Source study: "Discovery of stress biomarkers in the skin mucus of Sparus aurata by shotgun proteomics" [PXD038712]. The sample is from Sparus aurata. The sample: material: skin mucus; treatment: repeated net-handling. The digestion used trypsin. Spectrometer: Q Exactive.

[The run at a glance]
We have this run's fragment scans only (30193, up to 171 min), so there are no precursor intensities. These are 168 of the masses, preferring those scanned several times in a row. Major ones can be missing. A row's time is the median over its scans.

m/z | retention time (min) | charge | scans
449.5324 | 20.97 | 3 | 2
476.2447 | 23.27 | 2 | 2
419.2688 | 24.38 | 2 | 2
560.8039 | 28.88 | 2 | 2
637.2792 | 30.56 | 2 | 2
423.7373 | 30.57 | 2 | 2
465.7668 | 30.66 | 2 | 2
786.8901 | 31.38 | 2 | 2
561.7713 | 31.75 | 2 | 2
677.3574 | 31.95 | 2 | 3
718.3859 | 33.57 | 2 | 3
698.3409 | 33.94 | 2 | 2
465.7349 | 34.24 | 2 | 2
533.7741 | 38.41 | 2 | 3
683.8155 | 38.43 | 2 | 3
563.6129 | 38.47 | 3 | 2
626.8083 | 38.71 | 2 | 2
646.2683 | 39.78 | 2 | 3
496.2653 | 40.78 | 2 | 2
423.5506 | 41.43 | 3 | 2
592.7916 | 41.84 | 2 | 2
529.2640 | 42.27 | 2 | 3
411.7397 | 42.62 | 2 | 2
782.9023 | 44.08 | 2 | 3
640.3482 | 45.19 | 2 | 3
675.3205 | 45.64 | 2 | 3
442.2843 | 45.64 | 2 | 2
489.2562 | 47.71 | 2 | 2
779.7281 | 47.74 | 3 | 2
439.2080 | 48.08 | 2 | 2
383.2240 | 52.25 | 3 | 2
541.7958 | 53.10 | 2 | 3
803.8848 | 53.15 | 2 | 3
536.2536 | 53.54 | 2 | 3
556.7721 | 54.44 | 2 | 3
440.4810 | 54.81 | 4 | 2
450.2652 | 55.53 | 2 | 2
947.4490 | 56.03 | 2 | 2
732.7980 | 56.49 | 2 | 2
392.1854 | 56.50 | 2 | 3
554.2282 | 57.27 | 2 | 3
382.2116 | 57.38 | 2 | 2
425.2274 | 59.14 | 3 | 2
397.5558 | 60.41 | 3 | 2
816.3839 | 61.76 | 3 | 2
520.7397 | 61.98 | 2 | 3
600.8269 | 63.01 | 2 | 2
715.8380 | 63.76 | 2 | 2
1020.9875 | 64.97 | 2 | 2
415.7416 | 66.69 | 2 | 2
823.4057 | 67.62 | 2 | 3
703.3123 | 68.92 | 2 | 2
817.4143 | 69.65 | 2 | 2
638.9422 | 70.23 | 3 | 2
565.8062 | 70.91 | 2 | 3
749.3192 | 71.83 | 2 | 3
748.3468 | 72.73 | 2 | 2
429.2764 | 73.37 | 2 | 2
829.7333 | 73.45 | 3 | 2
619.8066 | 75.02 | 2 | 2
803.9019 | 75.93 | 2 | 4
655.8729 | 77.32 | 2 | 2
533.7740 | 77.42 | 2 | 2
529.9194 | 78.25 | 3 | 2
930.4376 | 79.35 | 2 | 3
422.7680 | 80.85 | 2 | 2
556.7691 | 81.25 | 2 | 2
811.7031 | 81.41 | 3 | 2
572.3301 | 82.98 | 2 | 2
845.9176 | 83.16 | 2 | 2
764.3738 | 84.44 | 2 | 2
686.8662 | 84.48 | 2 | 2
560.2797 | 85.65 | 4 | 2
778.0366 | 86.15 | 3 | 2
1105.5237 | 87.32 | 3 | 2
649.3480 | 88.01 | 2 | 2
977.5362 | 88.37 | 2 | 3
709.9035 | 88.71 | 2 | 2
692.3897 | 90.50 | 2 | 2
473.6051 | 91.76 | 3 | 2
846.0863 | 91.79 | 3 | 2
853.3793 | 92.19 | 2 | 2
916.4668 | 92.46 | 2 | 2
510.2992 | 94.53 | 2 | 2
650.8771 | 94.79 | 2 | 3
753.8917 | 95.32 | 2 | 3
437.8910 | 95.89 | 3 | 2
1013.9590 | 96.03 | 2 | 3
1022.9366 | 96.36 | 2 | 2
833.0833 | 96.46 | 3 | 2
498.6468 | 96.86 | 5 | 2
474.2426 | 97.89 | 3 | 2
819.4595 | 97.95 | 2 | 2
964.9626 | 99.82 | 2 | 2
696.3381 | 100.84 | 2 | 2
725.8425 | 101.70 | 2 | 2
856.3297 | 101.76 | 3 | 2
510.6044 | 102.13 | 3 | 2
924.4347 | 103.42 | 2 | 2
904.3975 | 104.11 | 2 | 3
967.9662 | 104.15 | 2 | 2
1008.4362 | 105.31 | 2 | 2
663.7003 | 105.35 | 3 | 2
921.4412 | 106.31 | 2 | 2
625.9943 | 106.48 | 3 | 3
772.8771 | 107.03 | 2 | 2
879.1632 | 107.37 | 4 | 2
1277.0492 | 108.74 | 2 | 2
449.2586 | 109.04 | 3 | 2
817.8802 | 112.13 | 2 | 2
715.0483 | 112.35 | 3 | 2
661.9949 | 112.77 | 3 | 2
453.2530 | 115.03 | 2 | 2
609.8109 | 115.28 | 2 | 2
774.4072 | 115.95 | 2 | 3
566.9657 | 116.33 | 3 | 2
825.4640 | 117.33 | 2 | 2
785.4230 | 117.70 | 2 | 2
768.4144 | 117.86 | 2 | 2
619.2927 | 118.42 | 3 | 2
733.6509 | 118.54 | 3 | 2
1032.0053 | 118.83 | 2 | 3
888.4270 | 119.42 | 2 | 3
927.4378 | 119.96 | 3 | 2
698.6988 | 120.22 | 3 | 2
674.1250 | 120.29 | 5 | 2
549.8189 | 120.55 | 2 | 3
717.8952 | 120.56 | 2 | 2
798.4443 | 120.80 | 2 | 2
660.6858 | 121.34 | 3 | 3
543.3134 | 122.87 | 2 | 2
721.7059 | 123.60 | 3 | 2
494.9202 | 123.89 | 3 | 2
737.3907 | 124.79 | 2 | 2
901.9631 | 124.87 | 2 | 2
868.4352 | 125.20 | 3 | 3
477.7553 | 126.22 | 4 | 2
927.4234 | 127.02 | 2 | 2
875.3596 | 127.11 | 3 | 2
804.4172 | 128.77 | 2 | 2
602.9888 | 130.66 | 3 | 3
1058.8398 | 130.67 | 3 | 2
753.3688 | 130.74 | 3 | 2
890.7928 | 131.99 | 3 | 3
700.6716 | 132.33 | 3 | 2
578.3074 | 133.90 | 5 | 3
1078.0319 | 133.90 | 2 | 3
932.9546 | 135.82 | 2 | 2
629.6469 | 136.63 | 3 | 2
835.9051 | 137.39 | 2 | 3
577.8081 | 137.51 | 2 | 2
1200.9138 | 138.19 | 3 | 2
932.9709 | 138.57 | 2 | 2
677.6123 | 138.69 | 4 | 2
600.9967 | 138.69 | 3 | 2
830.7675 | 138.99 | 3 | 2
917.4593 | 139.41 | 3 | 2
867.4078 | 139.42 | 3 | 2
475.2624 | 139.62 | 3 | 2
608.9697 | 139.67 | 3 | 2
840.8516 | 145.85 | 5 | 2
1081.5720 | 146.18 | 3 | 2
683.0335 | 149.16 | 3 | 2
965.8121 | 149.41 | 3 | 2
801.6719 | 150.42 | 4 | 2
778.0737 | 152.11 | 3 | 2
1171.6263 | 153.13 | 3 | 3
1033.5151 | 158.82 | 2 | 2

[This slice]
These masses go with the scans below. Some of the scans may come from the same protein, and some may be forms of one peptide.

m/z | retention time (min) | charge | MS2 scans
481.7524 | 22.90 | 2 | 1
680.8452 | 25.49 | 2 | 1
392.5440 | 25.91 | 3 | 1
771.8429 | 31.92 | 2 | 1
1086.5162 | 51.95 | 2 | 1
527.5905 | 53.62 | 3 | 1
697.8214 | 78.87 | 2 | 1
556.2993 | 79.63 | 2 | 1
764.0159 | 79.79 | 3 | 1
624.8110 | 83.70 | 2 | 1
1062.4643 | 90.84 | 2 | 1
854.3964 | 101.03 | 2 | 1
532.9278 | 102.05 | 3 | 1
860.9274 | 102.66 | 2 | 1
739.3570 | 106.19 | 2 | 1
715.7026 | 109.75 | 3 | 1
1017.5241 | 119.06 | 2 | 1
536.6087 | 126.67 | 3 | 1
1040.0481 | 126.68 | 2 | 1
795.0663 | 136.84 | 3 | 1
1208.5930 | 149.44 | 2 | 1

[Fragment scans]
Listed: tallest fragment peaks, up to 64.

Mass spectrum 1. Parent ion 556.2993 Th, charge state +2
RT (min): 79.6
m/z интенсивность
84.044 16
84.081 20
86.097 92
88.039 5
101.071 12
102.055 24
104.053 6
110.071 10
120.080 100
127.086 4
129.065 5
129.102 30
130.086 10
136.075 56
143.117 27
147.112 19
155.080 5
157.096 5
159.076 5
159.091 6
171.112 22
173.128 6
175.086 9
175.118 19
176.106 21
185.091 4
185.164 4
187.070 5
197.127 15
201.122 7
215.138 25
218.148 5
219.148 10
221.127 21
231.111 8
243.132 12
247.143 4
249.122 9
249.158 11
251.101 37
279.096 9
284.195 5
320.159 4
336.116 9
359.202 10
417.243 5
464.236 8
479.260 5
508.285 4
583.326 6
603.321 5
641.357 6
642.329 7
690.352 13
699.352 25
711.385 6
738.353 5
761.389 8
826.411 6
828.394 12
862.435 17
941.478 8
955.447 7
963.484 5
Assignment: AVLEGPWPSR (confident, 99%)
Source protein: DENN domain containing 4C (DENND4C, A0A671YX40)
Peak assignments: 84.04 is imm E-H2O, 86.10 is imm L/I, 102.06 is imm E, 143.12 is a2, 159.09 is imm W, 171.11 is b2, 175.12 is y1, 284.20 is b3, 359.20 is y3, 642.33 is y5, 699.35 is y6, 828.39 is y7, 941.48 is y8

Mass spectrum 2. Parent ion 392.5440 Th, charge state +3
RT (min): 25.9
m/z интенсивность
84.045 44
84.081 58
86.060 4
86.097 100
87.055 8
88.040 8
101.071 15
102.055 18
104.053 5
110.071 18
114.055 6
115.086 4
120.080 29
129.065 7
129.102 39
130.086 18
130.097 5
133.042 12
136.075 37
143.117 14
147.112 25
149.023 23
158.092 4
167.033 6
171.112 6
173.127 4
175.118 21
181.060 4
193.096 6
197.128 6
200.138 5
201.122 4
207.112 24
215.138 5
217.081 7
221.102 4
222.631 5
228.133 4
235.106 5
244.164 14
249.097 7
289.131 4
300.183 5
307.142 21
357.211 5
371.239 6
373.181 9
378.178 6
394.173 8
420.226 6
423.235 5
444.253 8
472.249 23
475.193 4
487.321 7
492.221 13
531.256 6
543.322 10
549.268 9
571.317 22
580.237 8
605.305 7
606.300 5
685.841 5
Assignment: SREVVLNAC(cam)K (confident, 99%)
Source protein: Clustered mitochondria protein homolog (CLUH, A0A671XM97)
Peak assignments: 84.05 is imm E-H2O, 84.08 is imm K-NH3, 86.10 is imm L/I, 87.06 is imm N, 102.06 is imm E, 129.10 is y1-H2O, 130.09 is y1-NH3, 133.04 is imm C(cam), 147.11 is y1, 289.13 is y2-H2O, 307.14 is y2, 373.18 is b3, 378.18 is y3, 444.25 is a4, 472.25 is b4, 475.19 is y4-NH3, 492.22 is y4, 543.32 is a5, 571.32 is b5, 605.31 is y5

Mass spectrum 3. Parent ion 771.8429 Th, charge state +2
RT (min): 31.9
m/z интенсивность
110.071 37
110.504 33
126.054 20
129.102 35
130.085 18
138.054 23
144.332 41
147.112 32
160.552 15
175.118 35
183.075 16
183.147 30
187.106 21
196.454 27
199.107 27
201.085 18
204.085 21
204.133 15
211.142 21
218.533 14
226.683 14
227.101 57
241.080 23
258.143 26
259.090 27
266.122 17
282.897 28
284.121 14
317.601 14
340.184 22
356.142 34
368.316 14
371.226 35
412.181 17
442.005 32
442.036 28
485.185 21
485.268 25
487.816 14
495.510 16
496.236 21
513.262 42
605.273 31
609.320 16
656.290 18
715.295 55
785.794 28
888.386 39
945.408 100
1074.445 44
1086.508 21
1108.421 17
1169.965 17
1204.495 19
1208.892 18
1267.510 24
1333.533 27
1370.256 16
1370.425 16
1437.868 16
Assignment: LPEEEGPGEAEEEK (confident, 99%)
Source protein: DENN domain containing 4C (DENND4C, A0A671YX40)
Peak assignments: 129.10 is y1-H2O, 130.09 is y1-NH3, 147.11 is y1, 183.15 is a2, 211.14 is b2, 258.14 is y2-H2O, 284.12 is int EGP, 340.18 is b3, 356.14 is int PEE, 485.19 is int PEEE, 605.27 is y5, 715.30 is y13^2, 888.39 is y8, 945.41 is y9, 1074.45 is y10, 1267.51 is b12

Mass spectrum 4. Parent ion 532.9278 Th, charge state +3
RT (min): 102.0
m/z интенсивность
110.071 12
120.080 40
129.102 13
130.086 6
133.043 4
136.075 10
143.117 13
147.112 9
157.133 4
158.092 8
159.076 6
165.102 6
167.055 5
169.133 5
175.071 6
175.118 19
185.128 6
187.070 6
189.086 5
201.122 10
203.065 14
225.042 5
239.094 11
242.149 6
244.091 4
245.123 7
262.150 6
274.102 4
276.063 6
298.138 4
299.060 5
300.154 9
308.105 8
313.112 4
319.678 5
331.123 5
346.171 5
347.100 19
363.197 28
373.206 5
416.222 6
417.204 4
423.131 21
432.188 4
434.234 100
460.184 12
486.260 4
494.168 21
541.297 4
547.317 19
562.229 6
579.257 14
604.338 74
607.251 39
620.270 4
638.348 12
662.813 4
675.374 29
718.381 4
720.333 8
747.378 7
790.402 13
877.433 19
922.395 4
Assignment: FC(cam)DALISDAGIATSR (confident, 99%)
Source protein: PYD and CARD domain containing (LOC115567534, A0A671Y314)
Peak assignments: 120.08 is imm F, 133.04 is imm C(cam), 157.13 is int AL-CO, 158.09 is y1-NH3, 159.08 is int DA-CO, 175.07 is int SD-CO, 175.12 is y1, 185.13 is int AL, 187.07 is int DA, 189.09 is int TS, 201.12 is int IS, 203.07 is int SD, 242.15 is int AGI, 244.09 is int DAG, 245.12 is y2-NH3, 262.15 is y2, 274.10 is int SDA, 276.06 is int C(cam)D, 300.15 is int DAL, 308.11 is b2, 331.12 is int SDAG, 346.17 is y3-NH3, 347.10 is int C(cam)DA, 363.20 is y3, 373.21 is int IATS, 416.22 is y4-H2O, 417.20 is y4-NH3, 423.13 is b3, 434.23 is y4, 460.18 is int C(cam)DAL, 494.17 is b4, 547.32 is y5, 579.26 is a5, 604.34 is y6, 607.25 is b5, 675.37 is y7, 720.33 is b6, 790.40 is y8, 877.43 is y9, 922.40 is b8

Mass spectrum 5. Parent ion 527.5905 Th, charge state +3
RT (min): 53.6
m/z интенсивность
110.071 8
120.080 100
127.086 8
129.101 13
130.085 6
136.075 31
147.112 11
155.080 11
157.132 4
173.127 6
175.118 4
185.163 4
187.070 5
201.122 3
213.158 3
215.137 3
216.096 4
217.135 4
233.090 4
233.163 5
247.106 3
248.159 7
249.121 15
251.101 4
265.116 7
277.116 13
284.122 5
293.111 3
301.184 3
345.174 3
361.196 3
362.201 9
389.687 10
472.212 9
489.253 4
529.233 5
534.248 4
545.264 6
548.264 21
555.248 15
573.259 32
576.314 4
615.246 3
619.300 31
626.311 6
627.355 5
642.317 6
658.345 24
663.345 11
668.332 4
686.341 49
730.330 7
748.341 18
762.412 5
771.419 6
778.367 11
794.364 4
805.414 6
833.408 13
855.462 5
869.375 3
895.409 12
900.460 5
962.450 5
Assignment: RDAETLFEAGENTK (confident, 99%)
Source protein: Annexin (LOC115592787, A0A671XRZ8)
Peak assignments: 120.08 is imm F, 129.10 is y1-H2O, 130.09 is y1-NH3, 147.11 is y1, 187.07 is int DA, 215.14 is int TL, 216.10 is int NT, 248.16 is y2, 249.12 is int FE-CO, 277.12 is int FE, 345.17 is y3-NH3, 362.20 is y3, 472.21 is b4, 545.26 is a5, 548.26 is y5, 555.25 is b5-H2O, 573.26 is b5, 619.30 is y6, 658.35 is a6, 668.33 is b6-H2O, 686.34 is b6, 730.33 is y7-H2O, 748.34 is y7, 805.41 is a7, 833.41 is b7, 895.41 is y8, 962.45 is b8

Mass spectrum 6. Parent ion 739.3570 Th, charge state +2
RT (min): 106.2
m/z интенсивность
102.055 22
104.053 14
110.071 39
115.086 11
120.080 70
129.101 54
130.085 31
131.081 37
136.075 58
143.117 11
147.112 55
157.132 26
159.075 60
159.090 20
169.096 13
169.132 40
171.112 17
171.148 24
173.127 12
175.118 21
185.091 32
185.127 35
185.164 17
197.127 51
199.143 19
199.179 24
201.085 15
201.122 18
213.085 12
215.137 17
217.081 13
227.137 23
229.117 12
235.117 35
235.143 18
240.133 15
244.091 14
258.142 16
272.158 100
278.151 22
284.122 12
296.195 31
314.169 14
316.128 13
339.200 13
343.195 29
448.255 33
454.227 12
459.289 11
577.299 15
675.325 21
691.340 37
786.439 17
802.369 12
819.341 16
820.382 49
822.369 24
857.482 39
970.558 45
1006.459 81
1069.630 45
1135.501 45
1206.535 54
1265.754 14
Assignment: SALAEWENEGLMK (fairly confident, 90%)
Source protein: UDP-N-acetylglucosamine pyrophosphorylase 1, like 1 (UAP1L1, A0A671YFM0)
Peak assignments: 102.06 is imm E, 104.05 is imm M, 129.10 is y1-H2O, 130.09 is y1-NH3, 131.08 is a2, 147.11 is y1, 159.08 is b2, 159.09 is imm W, 272.16 is b3, 278.15 is y2, 314.17 is int LAE, 343.20 is b4, 448.26 is y4, 454.23 is b5-H2O, 577.30 is y5, 691.34 is y6, 802.37 is y7-H2O, 820.38 is y7, 1006.46 is y8, 1135.50 is y9, 1206.54 is y10

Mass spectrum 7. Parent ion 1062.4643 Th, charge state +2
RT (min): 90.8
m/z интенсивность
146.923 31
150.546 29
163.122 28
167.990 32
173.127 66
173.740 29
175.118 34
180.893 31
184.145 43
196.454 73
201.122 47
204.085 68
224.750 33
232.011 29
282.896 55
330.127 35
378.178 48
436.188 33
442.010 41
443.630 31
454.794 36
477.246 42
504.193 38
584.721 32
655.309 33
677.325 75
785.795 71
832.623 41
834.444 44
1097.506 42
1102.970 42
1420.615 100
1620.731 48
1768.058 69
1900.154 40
Assignment: SSEEASIDQEEIEAEVC(cam)AK (fairly confident, 90%)
Source protein: a variant or close relative of Alpha-2-macroglobulin bait region domain-containing protein (LOC115568978, A0A671UBV1)
Peak assignments: 201.12 is y2-NH3, 330.13 is int EEA, 378.18 is y3, 477.25 is y4, 504.19 is b5, 677.33 is y6, 1420.62 is y12, 1620.73 is y14

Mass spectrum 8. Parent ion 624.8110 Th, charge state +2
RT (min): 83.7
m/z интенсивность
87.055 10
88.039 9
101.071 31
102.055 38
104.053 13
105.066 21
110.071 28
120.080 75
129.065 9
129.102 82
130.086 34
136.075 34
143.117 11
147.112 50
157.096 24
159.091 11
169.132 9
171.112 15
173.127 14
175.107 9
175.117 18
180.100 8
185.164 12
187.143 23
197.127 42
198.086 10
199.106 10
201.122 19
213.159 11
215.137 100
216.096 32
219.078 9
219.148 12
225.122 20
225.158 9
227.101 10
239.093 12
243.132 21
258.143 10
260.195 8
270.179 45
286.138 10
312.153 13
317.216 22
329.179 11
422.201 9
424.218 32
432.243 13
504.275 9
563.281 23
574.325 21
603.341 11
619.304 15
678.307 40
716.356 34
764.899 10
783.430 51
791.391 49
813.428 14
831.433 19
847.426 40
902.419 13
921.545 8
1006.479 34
Assignment: ELSQLDMDGLK (confident, 99%)
Source protein: UDP-N-acetylglucosamine pyrophosphorylase 1, like 1 (UAP1L1, A0A671YFM0)
Peak assignments: 88.04 is imm D, 101.07 is imm Q, 102.06 is a1, 104.05 is imm M, 129.10 is y1-H2O, 130.09 is y1-NH3, 147.11 is y1, 215.14 is a2, 225.12 is b2-H2O, 243.13 is b2, 260.20 is y2, 286.14 is int DGL, 312.15 is b3-H2O, 317.22 is y3, 329.18 is int LSQ, 432.24 is y4, 563.28 is y5, 678.31 is y6, 791.39 is y7, 902.42 is y8-NH3, 1006.48 is y9

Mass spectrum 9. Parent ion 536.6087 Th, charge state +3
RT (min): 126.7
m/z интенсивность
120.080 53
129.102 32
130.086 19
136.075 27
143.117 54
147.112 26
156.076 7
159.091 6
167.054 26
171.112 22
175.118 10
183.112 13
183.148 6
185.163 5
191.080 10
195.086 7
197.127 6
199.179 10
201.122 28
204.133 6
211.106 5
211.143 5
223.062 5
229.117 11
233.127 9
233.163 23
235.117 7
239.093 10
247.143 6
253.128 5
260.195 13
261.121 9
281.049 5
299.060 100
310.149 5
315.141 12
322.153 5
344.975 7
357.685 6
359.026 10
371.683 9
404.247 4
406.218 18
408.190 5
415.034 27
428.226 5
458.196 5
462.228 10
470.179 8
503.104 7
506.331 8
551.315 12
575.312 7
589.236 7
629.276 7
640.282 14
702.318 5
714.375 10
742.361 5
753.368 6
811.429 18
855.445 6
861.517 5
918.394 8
Assignment: GHYRDILLGLC(cam)GPH (fairly confident, 90%)
Source protein: Annexin (LOC115592787, A0A671XRZ8)
Peak assignments: 136.08 is imm Y, 156.08 is y1, 195.09 is b2, 235.12 is y2-H2O, 253.13 is y2, 310.15 is y3, 315.14 is b5^2, 371.68 is b6^2, 428.23 is b7^2, 470.18 is y4, 629.28 is b5, 640.28 is y6, 742.36 is b6, 753.37 is y7, 855.45 is b7

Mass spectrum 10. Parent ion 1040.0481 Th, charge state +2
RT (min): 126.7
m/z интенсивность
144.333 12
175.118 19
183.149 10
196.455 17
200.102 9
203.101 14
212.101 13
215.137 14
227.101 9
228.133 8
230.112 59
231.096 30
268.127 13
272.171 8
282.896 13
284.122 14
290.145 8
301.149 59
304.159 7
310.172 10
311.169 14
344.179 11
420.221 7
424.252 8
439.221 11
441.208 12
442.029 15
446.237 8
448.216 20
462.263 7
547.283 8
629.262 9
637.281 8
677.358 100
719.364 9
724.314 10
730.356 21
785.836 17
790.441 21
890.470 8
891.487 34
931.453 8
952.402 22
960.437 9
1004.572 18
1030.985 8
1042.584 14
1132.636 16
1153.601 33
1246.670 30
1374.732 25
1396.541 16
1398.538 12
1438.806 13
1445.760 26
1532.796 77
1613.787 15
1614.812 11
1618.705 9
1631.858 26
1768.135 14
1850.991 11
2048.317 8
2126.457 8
Assignment: TQAFVSAQNQLTLPYLER (confident, 99%)
Source protein: Prolyl endopeptidase (PREP, A0A671WEK2)
Peak assignments: 175.12 is y1, 200.10 is int QA, 212.10 is b2-H2O, 215.14 is int LT, 230.11 is b2, 284.12 is b3-NH3, 301.15 is b3, 304.16 is y2, 420.22 is a4, 446.24 is int QAFV, 448.22 is b4, 547.28 is b5, 677.36 is y5, 790.44 is y6, 891.49 is y7, 1004.57 is y8, 1132.64 is y9, 1246.67 is y10, 1374.73 is y11, 1445.76 is y12, 1532.80 is y13, 1631.86 is y14

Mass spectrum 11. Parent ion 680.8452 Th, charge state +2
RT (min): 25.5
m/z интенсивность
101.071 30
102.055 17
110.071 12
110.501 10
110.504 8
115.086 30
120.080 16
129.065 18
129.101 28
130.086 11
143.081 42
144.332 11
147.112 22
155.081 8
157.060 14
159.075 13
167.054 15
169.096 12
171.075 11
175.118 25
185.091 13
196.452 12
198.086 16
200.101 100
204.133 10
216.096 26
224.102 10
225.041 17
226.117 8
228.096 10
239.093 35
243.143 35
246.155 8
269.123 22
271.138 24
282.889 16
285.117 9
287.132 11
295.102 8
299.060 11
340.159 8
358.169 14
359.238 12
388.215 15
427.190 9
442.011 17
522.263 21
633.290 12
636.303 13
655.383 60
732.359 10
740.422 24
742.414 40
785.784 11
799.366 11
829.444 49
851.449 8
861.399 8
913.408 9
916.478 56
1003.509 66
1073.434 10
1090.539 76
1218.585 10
Assignment: AAGASSSSSPAQLAR (confident, 99%)
Source protein: DENN domain containing 4C (DENND4C, A0A671YX40)
Peak assignments: 101.07 is imm Q, 115.09 is a2, 129.07 is int AG, 143.08 is b2, 159.08 is int AS, 169.10 is int PA, 175.12 is y1, 185.09 is int SP, 198.09 is int GAS-H2O, 200.10 is b3, 216.10 is int GAS, 243.14 is a4, 246.16 is y2, 271.14 is b4, 287.13 is int AGAS, 340.16 is b5-H2O, 358.17 is b5, 359.24 is y3, 427.19 is b6-H2O, 655.38 is y6, 742.41 is y7, 829.44 is y8, 916.48 is y9, 1003.51 is y10, 1090.54 is y11

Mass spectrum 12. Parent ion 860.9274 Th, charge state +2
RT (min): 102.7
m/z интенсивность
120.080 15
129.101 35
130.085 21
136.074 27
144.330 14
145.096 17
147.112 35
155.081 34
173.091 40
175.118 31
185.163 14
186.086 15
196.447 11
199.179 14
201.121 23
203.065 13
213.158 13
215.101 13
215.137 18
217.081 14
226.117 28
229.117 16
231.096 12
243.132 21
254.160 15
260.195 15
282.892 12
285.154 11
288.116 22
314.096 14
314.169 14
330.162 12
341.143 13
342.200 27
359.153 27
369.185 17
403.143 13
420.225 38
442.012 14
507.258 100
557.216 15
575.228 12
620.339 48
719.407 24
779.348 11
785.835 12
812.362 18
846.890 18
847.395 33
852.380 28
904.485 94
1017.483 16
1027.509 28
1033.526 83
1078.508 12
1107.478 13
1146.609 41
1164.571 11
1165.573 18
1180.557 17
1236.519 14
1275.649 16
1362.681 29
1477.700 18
Assignment: ATADSELEGQVISC(cam)LK (confident, 99%)
Source protein: Golgi apparatus protein 1 (GLG1, A0A671U4U0)
Peak assignments: 129.10 is y1-H2O, 130.09 is y1-NH3, 145.10 is a2, 147.11 is y1, 155.08 is b2-H2O, 173.09 is b2, 185.16 is int VI-CO, 186.09 is int GQ, 201.12 is int IS, 203.07 is int DS, 213.16 is int VI, 215.14 is int EL-CO, 217.08 is int SE, 226.12 is b3-H2O, 243.13 is int EL, 260.20 is y2, 285.15 is int GQV, 288.12 is int TAD, 330.16 is int SEL, 341.14 is b4-H2O, 359.15 is b4, 403.14 is int ADSE, 420.23 is y3, 507.26 is y4, 557.22 is b6-H2O, 575.23 is b6, 620.34 is y5, 719.41 is y6, 904.49 is y8, 1033.53 is y9, 1146.61 is y10, 1275.65 is y11, 1362.68 is y12, 1477.70 is y13

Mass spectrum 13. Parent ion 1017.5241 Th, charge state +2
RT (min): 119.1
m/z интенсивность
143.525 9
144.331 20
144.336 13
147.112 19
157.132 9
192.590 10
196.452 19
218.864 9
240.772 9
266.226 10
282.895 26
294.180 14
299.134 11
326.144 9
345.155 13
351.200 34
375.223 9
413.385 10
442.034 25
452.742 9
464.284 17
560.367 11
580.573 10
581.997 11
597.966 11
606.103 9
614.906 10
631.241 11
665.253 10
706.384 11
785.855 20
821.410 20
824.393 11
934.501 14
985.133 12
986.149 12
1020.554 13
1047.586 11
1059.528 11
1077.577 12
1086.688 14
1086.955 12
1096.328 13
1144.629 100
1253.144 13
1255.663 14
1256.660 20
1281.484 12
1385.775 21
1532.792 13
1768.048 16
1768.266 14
Assignment: AGGSASAM(ox)LQPLLDNQIGFK (confident, 99%)
Source protein: Proteasome subunit beta (PSMB1, A0A671U3W2)
Peak assignments: 147.11 is y1, 294.18 is y2, 326.14 is b5-H2O, 351.20 is y3, 464.28 is y4, 631.24 is b8-H2O, 706.38 is y6, 821.41 is y7, 934.50 is y8, 1047.59 is y9, 1144.63 is y10, 1255.66 is y11-NH3, 1256.66 is y11-NH3 13C, 1385.78 is y12, 1532.79 is y13

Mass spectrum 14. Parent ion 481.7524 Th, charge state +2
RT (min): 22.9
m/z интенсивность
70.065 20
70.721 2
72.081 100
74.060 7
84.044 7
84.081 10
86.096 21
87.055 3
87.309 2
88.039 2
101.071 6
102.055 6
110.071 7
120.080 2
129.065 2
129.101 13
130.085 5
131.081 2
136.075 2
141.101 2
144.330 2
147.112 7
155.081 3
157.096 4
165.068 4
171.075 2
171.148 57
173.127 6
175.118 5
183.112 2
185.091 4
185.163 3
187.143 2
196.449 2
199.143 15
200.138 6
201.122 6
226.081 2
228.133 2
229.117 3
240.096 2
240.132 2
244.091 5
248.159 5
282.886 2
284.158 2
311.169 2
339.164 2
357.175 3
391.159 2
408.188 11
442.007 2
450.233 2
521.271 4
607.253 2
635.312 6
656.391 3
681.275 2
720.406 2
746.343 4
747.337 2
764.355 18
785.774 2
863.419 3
Assignment: VVENIC(cam)TK (confident, 99%)
Source protein: Poly [ADP-ribose] polymerase (LOC115581324, A0A671UDR1)
Peak assignments: 72.08 is imm V, 74.06 is imm T, 84.04 is imm E-H2O, 84.08 is imm K-NH3, 86.10 is imm L/I, 87.06 is imm N, 102.06 is imm E, 129.10 is y1-H2O, 130.09 is y1-NH3, 147.11 is y1, 171.15 is a2, 199.14 is b2, 200.14 is int NI-CO, 201.12 is int VE-CO, 226.08 is int EN-H2O, 228.13 is int NI, 229.12 is int VE, 244.09 is int EN, 248.16 is y2, 339.16 is int ENI-H2O, 357.18 is int ENI, 391.16 is y3-NH3, 408.19 is y3, 521.27 is y4, 635.31 is y5, 746.34 is y6-H2O, 764.36 is y6, 863.42 is y7

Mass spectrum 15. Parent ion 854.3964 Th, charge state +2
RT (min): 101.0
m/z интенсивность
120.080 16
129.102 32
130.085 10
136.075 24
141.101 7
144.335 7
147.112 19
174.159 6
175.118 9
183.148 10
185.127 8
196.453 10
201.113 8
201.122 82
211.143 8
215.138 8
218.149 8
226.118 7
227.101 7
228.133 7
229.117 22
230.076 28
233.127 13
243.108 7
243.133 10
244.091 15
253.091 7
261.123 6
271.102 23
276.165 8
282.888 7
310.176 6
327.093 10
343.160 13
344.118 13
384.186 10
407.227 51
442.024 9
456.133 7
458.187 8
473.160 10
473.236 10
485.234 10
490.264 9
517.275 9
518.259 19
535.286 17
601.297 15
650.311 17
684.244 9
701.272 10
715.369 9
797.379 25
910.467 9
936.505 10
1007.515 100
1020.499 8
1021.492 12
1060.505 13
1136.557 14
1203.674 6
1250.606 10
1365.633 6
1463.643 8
Assignment: DINDNEPLFDQPYK (confident, 99%)
Source protein: Cadherin 26, tandem duplicate 1 (A0A671W4A9)
Peak assignments: 120.08 is imm F, 129.10 is y1-H2O, 130.09 is y1-NH3, 136.08 is imm Y, 147.11 is y1, 183.15 is int PL-CO, 201.12 is a2, 211.14 is int PL, 226.12 is int QP, 227.10 is int EP, 228.13 is int IN, 229.12 is b2, 230.08 is int ND, 233.13 is int PY-CO, 244.09 is int NE, 261.12 is int PY, 310.18 is y2, 343.16 is b3, 344.12 is int NDN, 407.23 is y3, 458.19 is b4, 473.16 is int NDNE, 473.24 is int PLFD, 517.28 is y4-H2O, 518.26 is y4-NH3, 535.29 is y4, 601.30 is int PLFDQ, 650.31 is y5, 684.24 is b6-NH3, 701.27 is b6, 797.38 is y6, 910.47 is y7, 1007.52 is y8, 1136.56 is y9, 1250.61 is y10, 1365.63 is y11

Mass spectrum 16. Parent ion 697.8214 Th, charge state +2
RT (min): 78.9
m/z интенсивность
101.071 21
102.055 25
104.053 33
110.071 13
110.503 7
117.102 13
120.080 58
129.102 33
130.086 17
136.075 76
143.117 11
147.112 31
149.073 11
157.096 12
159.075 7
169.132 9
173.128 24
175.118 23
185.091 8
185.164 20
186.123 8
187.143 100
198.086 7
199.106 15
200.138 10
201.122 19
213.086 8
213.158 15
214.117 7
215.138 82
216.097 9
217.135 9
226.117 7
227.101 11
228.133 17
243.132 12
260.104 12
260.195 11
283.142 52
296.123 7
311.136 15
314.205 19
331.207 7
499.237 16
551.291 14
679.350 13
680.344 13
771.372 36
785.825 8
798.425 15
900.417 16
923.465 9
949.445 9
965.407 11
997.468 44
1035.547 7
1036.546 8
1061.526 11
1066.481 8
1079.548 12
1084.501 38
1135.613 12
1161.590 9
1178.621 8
Assignment: FYSPEGYGYGVR (confident, 99%)
Source protein: Metalloendopeptidase (A0A671XG59)
Peak assignments: 102.06 is imm E, 120.08 is imm F, 136.08 is imm Y, 175.12 is y1, 283.14 is a2, 311.14 is b2, 331.21 is y3, 499.24 is y9^2, 551.29 is y5, 771.37 is y7, 900.42 is y8, 997.47 is y9, 1066.48 is y10-H2O, 1084.50 is y10

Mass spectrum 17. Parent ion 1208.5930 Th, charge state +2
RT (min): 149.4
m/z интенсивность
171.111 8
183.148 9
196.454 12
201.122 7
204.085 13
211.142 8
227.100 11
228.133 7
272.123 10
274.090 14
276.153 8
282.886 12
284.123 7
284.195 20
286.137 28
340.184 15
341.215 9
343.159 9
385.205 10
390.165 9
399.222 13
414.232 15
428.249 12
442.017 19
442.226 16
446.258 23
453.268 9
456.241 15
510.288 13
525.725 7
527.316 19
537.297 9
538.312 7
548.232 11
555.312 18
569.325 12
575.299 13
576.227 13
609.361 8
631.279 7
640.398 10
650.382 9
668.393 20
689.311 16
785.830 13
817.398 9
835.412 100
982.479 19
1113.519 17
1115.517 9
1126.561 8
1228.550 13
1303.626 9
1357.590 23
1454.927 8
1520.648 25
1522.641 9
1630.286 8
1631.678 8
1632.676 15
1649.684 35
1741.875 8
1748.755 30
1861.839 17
Assignment: LGVDGLLVEYEDMFPYEGELK (fairly confident, 90%)
Source protein: beta-N-acetylhexosaminidase (HEXD, A0A671XI02)
Peak assignments: 171.11 is b2, 272.12 is int GVD, 284.20 is int GLL, 286.14 is int DGL, 385.21 is b4, 390.17 is int PYE, 399.22 is int DGLL, 414.23 is a5, 428.25 is y4-H2O, 442.23 is b5, 446.26 is y4, 527.32 is a6, 537.30 is b6-H2O, 555.31 is b6, 575.30 is y5, 576.23 is int PYEGE, 640.40 is a7, 650.38 is b7-H2O, 668.39 is b7, 689.31 is int PYEGEL, 817.40 is y7-H2O, 835.41 is y7, 982.48 is y8, 1113.52 is y9, 1228.55 is y10, 1303.63 is b12, 1357.59 is y11, 1520.65 is y12, 1631.68 is y13-H2O, 1632.68 is y13-NH3, 1649.68 is y13, 1748.76 is y14, 1861.84 is y15

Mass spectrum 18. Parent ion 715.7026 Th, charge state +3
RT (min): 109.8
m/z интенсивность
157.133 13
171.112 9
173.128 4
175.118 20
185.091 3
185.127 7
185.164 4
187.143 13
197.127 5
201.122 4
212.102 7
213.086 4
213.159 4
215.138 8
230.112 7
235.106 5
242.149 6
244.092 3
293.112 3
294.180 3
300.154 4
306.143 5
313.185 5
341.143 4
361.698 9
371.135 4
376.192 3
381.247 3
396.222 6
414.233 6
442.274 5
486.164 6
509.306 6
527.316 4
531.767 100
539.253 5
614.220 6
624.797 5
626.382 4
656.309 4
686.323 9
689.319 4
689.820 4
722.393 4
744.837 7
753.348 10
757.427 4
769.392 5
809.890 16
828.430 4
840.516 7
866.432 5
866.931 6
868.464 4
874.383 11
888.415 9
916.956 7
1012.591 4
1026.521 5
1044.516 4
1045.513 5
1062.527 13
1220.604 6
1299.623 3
Assignment: ALQTLIQEADPGADYRIDR (confident, 99%)
Source protein: Golgi apparatus protein 1 (GLG1, A0A671U4U0)
Peak assignments: 157.13 is a2, 175.12 is y1, 185.09 is int DP-CO, 185.13 is b2, 187.14 is int TL-CO, 197.13 is int TL-H2O, 212.10 is int QT-H2O, 213.09 is int DP, 215.14 is int TL, 230.11 is int QT, 242.15 is int LQ, 244.09 is int GAD, 313.19 is b3, 341.14 is int ADPG, 361.70 is y5^2, 396.22 is b4-H2O, 414.23 is b4, 509.31 is b5-H2O, 527.32 is b5, 531.77 is y9^2, 624.80 is y11^2, 689.32 is y12^2, 689.82 is y12^2 13C, 722.39 is y5, 744.84 is y13-NH3^2, 753.35 is y13^2, 809.89 is y14^2, 866.43 is y15^2, 866.93 is y15^2 13C, 916.96 is y16^2, 1044.52 is y9-H2O, 1045.51 is y9-H2O 13C, 1062.53 is y9, 1220.60 is b12-NH3

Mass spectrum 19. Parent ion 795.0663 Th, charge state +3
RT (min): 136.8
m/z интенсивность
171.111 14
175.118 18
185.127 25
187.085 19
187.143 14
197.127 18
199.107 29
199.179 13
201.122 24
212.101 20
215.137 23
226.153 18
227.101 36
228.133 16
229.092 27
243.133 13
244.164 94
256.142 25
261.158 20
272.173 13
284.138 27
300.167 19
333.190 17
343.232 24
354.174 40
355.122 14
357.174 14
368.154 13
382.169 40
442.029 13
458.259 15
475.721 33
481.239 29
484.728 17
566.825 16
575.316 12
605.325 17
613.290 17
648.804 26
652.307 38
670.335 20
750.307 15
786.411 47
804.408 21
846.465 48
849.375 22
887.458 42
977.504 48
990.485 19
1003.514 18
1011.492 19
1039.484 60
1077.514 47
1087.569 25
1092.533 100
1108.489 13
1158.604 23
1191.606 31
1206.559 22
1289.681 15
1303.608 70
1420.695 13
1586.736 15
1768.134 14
Assignment: NRVPGGGDNTAWASLTPNELWK (fairly confident, 90%)
Source protein: Clustered mitochondria protein homolog (CLUH, A0A671XM97)
Peak assignments: 333.19 is y2, 475.72 is b10-H2O^2, 484.73 is b10^2, 575.32 is y4, 613.29 is b12^2, 648.80 is b13^2, 786.41 is y6, 887.46 is y7, 1011.49 is a11, 1039.48 is b11, 1087.57 is y9, 1158.60 is y10
Further peaks fit a co-eluting peptide: AIEENLEPWPESWNTEEALK/3 at m/z 795.71, with 185.13 is b2, 670.34 is b6, 804.41 is y7, 990.49 is y8, 1077.51 is y9, 1206.56 is y10, 1303.61 is y11, 1586.74 is y13

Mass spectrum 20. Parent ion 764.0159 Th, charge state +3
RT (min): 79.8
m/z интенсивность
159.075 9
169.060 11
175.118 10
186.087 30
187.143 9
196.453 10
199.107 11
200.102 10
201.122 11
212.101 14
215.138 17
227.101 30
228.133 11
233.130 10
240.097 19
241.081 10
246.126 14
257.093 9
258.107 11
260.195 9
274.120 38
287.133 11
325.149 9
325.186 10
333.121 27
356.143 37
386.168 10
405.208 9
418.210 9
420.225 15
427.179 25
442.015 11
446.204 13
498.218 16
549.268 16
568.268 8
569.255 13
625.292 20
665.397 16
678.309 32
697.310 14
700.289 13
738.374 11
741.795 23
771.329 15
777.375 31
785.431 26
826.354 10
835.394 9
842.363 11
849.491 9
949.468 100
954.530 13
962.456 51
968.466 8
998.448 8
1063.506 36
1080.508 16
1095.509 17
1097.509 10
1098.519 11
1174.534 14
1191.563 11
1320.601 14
Assignment: LC(cam)PEEAAAQEQTGQVEEC(cam)LK (confident, 99%)
Source protein: Golgi apparatus protein 1 (GLG1, A0A671U4U0)
Peak assignments: 246.13 is a2, 260.20 is y2, 274.12 is b2, 287.13 is int QTG, 356.14 is int PEE, 386.17 is int QEQ, 420.23 is y3, 427.18 is int PEEA, 498.22 is int PEEAA, 549.27 is y4, 569.26 is int PEEAAA, 678.31 is y5, 700.29 is b6, 771.33 is b7, 777.38 is y6, 842.36 is b8, 962.46 is y8, 1063.51 is y9, 1174.53 is y10-NH3, 1191.56 is y10, 1320.60 is y11
Further peaks fit a co-eluting peptide: GQM(ox)LMPNIGYGSNK/2 at m/z 763.36, with 186.09 is b2, 333.12 is b3, 405.21 is y4, 446.20 is b4, 568.27 is y5, 625.29 is y6, 738.37 is y7, 949.47 is y9, 1080.51 is y10

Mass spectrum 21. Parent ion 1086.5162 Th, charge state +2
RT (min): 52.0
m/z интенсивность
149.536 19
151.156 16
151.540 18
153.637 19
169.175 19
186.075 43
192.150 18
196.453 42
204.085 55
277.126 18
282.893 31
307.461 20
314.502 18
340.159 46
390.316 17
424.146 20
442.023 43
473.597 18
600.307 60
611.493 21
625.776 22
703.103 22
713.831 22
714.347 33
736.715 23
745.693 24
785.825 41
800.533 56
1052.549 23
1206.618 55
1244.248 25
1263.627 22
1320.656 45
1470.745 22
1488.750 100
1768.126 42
Assignment: DNNPQNPAGGPGPAAVNPGAAER picked at isotope +1 (fairly confident, 85%)
Source protein: Golgi apparatus protein 1 (GLG1, A0A671U4U0)
Peak assignments: 340.16 is int NPQ, 424.15 is b4-NH3, 600.31 is y6, 714.35 is y7, 1052.55 is y11, 1206.62 is y13, 1263.63 is y14, 1320.66 is y15, 1470.75 is y17-H2O, 1488.75 is y17

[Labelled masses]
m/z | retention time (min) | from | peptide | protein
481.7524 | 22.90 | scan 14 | VVENIC(cam)TK | Poly [ADP-ribose] polymerase (A0A671UDR1)
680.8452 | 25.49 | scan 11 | AAGASSSSSPAQLAR | DENND4C
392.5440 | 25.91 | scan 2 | SREVVLNAC(cam)K | CLUH
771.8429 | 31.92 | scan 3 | LPEEEGPGEAEEEK | DENND4C
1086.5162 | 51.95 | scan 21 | DNNPQNPAGGPGPAAVNPGAAER picked at isotope +1 | GLG1
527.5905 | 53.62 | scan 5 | RDAETLFEAGENTK | Annexin (A0A671XRZ8)
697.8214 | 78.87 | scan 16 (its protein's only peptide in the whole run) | FYSPEGYGYGVR | Metalloendopeptidase (A0A671XG59) (rests on one peptide)
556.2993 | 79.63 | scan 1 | AVLEGPWPSR | DENND4C
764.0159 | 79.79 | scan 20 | LC(cam)PEEAAAQEQTGQVEEC(cam)LK | GLG1
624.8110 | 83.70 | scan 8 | ELSQLDMDGLK | UAP1L1
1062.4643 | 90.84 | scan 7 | SSEEASIDQEEIEAEVC(cam)AK | a variant or close relative of Alpha-2-macroglobulin bait region domain-containing protein (A0A671UBV1)
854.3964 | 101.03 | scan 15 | DINDNEPLFDQPYK | Cadherin 26, tandem duplicate 1 (A0A671W4A9)
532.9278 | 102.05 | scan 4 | FC(cam)DALISDAGIATSR | PYD and CARD domain containing (A0A671Y314)
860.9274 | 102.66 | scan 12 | ATADSELEGQVISC(cam)LK | GLG1
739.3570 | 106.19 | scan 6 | SALAEWENEGLMK | UAP1L1
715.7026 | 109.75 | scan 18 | ALQTLIQEADPGADYRIDR | GLG1
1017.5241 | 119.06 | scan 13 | AGGSASAM(ox)LQPLLDNQIGFK | PSMB1
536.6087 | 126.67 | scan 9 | GHYRDILLGLC(cam)GPH | Annexin (A0A671XRZ8)
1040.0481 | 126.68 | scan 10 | TQAFVSAQNQLTLPYLER | PREP
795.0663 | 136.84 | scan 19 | NRVPGGGDNTAWASLTPNELWK | CLUH
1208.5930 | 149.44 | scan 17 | LGVDGLLVEYEDMFPYEGELK | HEXD

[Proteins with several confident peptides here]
- Scans 1, 3 and 11: 3 peptides of DENN domain containing 4C (DENND4C, A0A671YX40). These scans cover residues 734-748, 865-874 and 1159-1172 of its 1925 residues.
- Scans 2 and 19: 2 peptides of Clustered mitochondria protein homolog (CLUH, A0A671XM97). These scans cover residues 805-814 and 986-1007 of its 1401 residues.
- Scans 5 and 9: 2 peptides of Annexin (LOC115592787, A0A671XRZ8). These scans cover residues 201-214 and 333-346 of its 346 residues.
- Scans 6 and 8: 2 peptides of UDP-N-acetylglucosamine pyrophosphorylase 1, like 1 (UAP1L1, A0A671YFM0). These scans cover residues 37-47 and 85-97 of its 502 residues.
- Scans 12, 18, 20 and 21: 4 peptides of Golgi apparatus protein 1 (GLG1, A0A671U4U0). These scans cover residues 60-82, 471-489, 945-960 and 1004-1023 of its 1167 residues.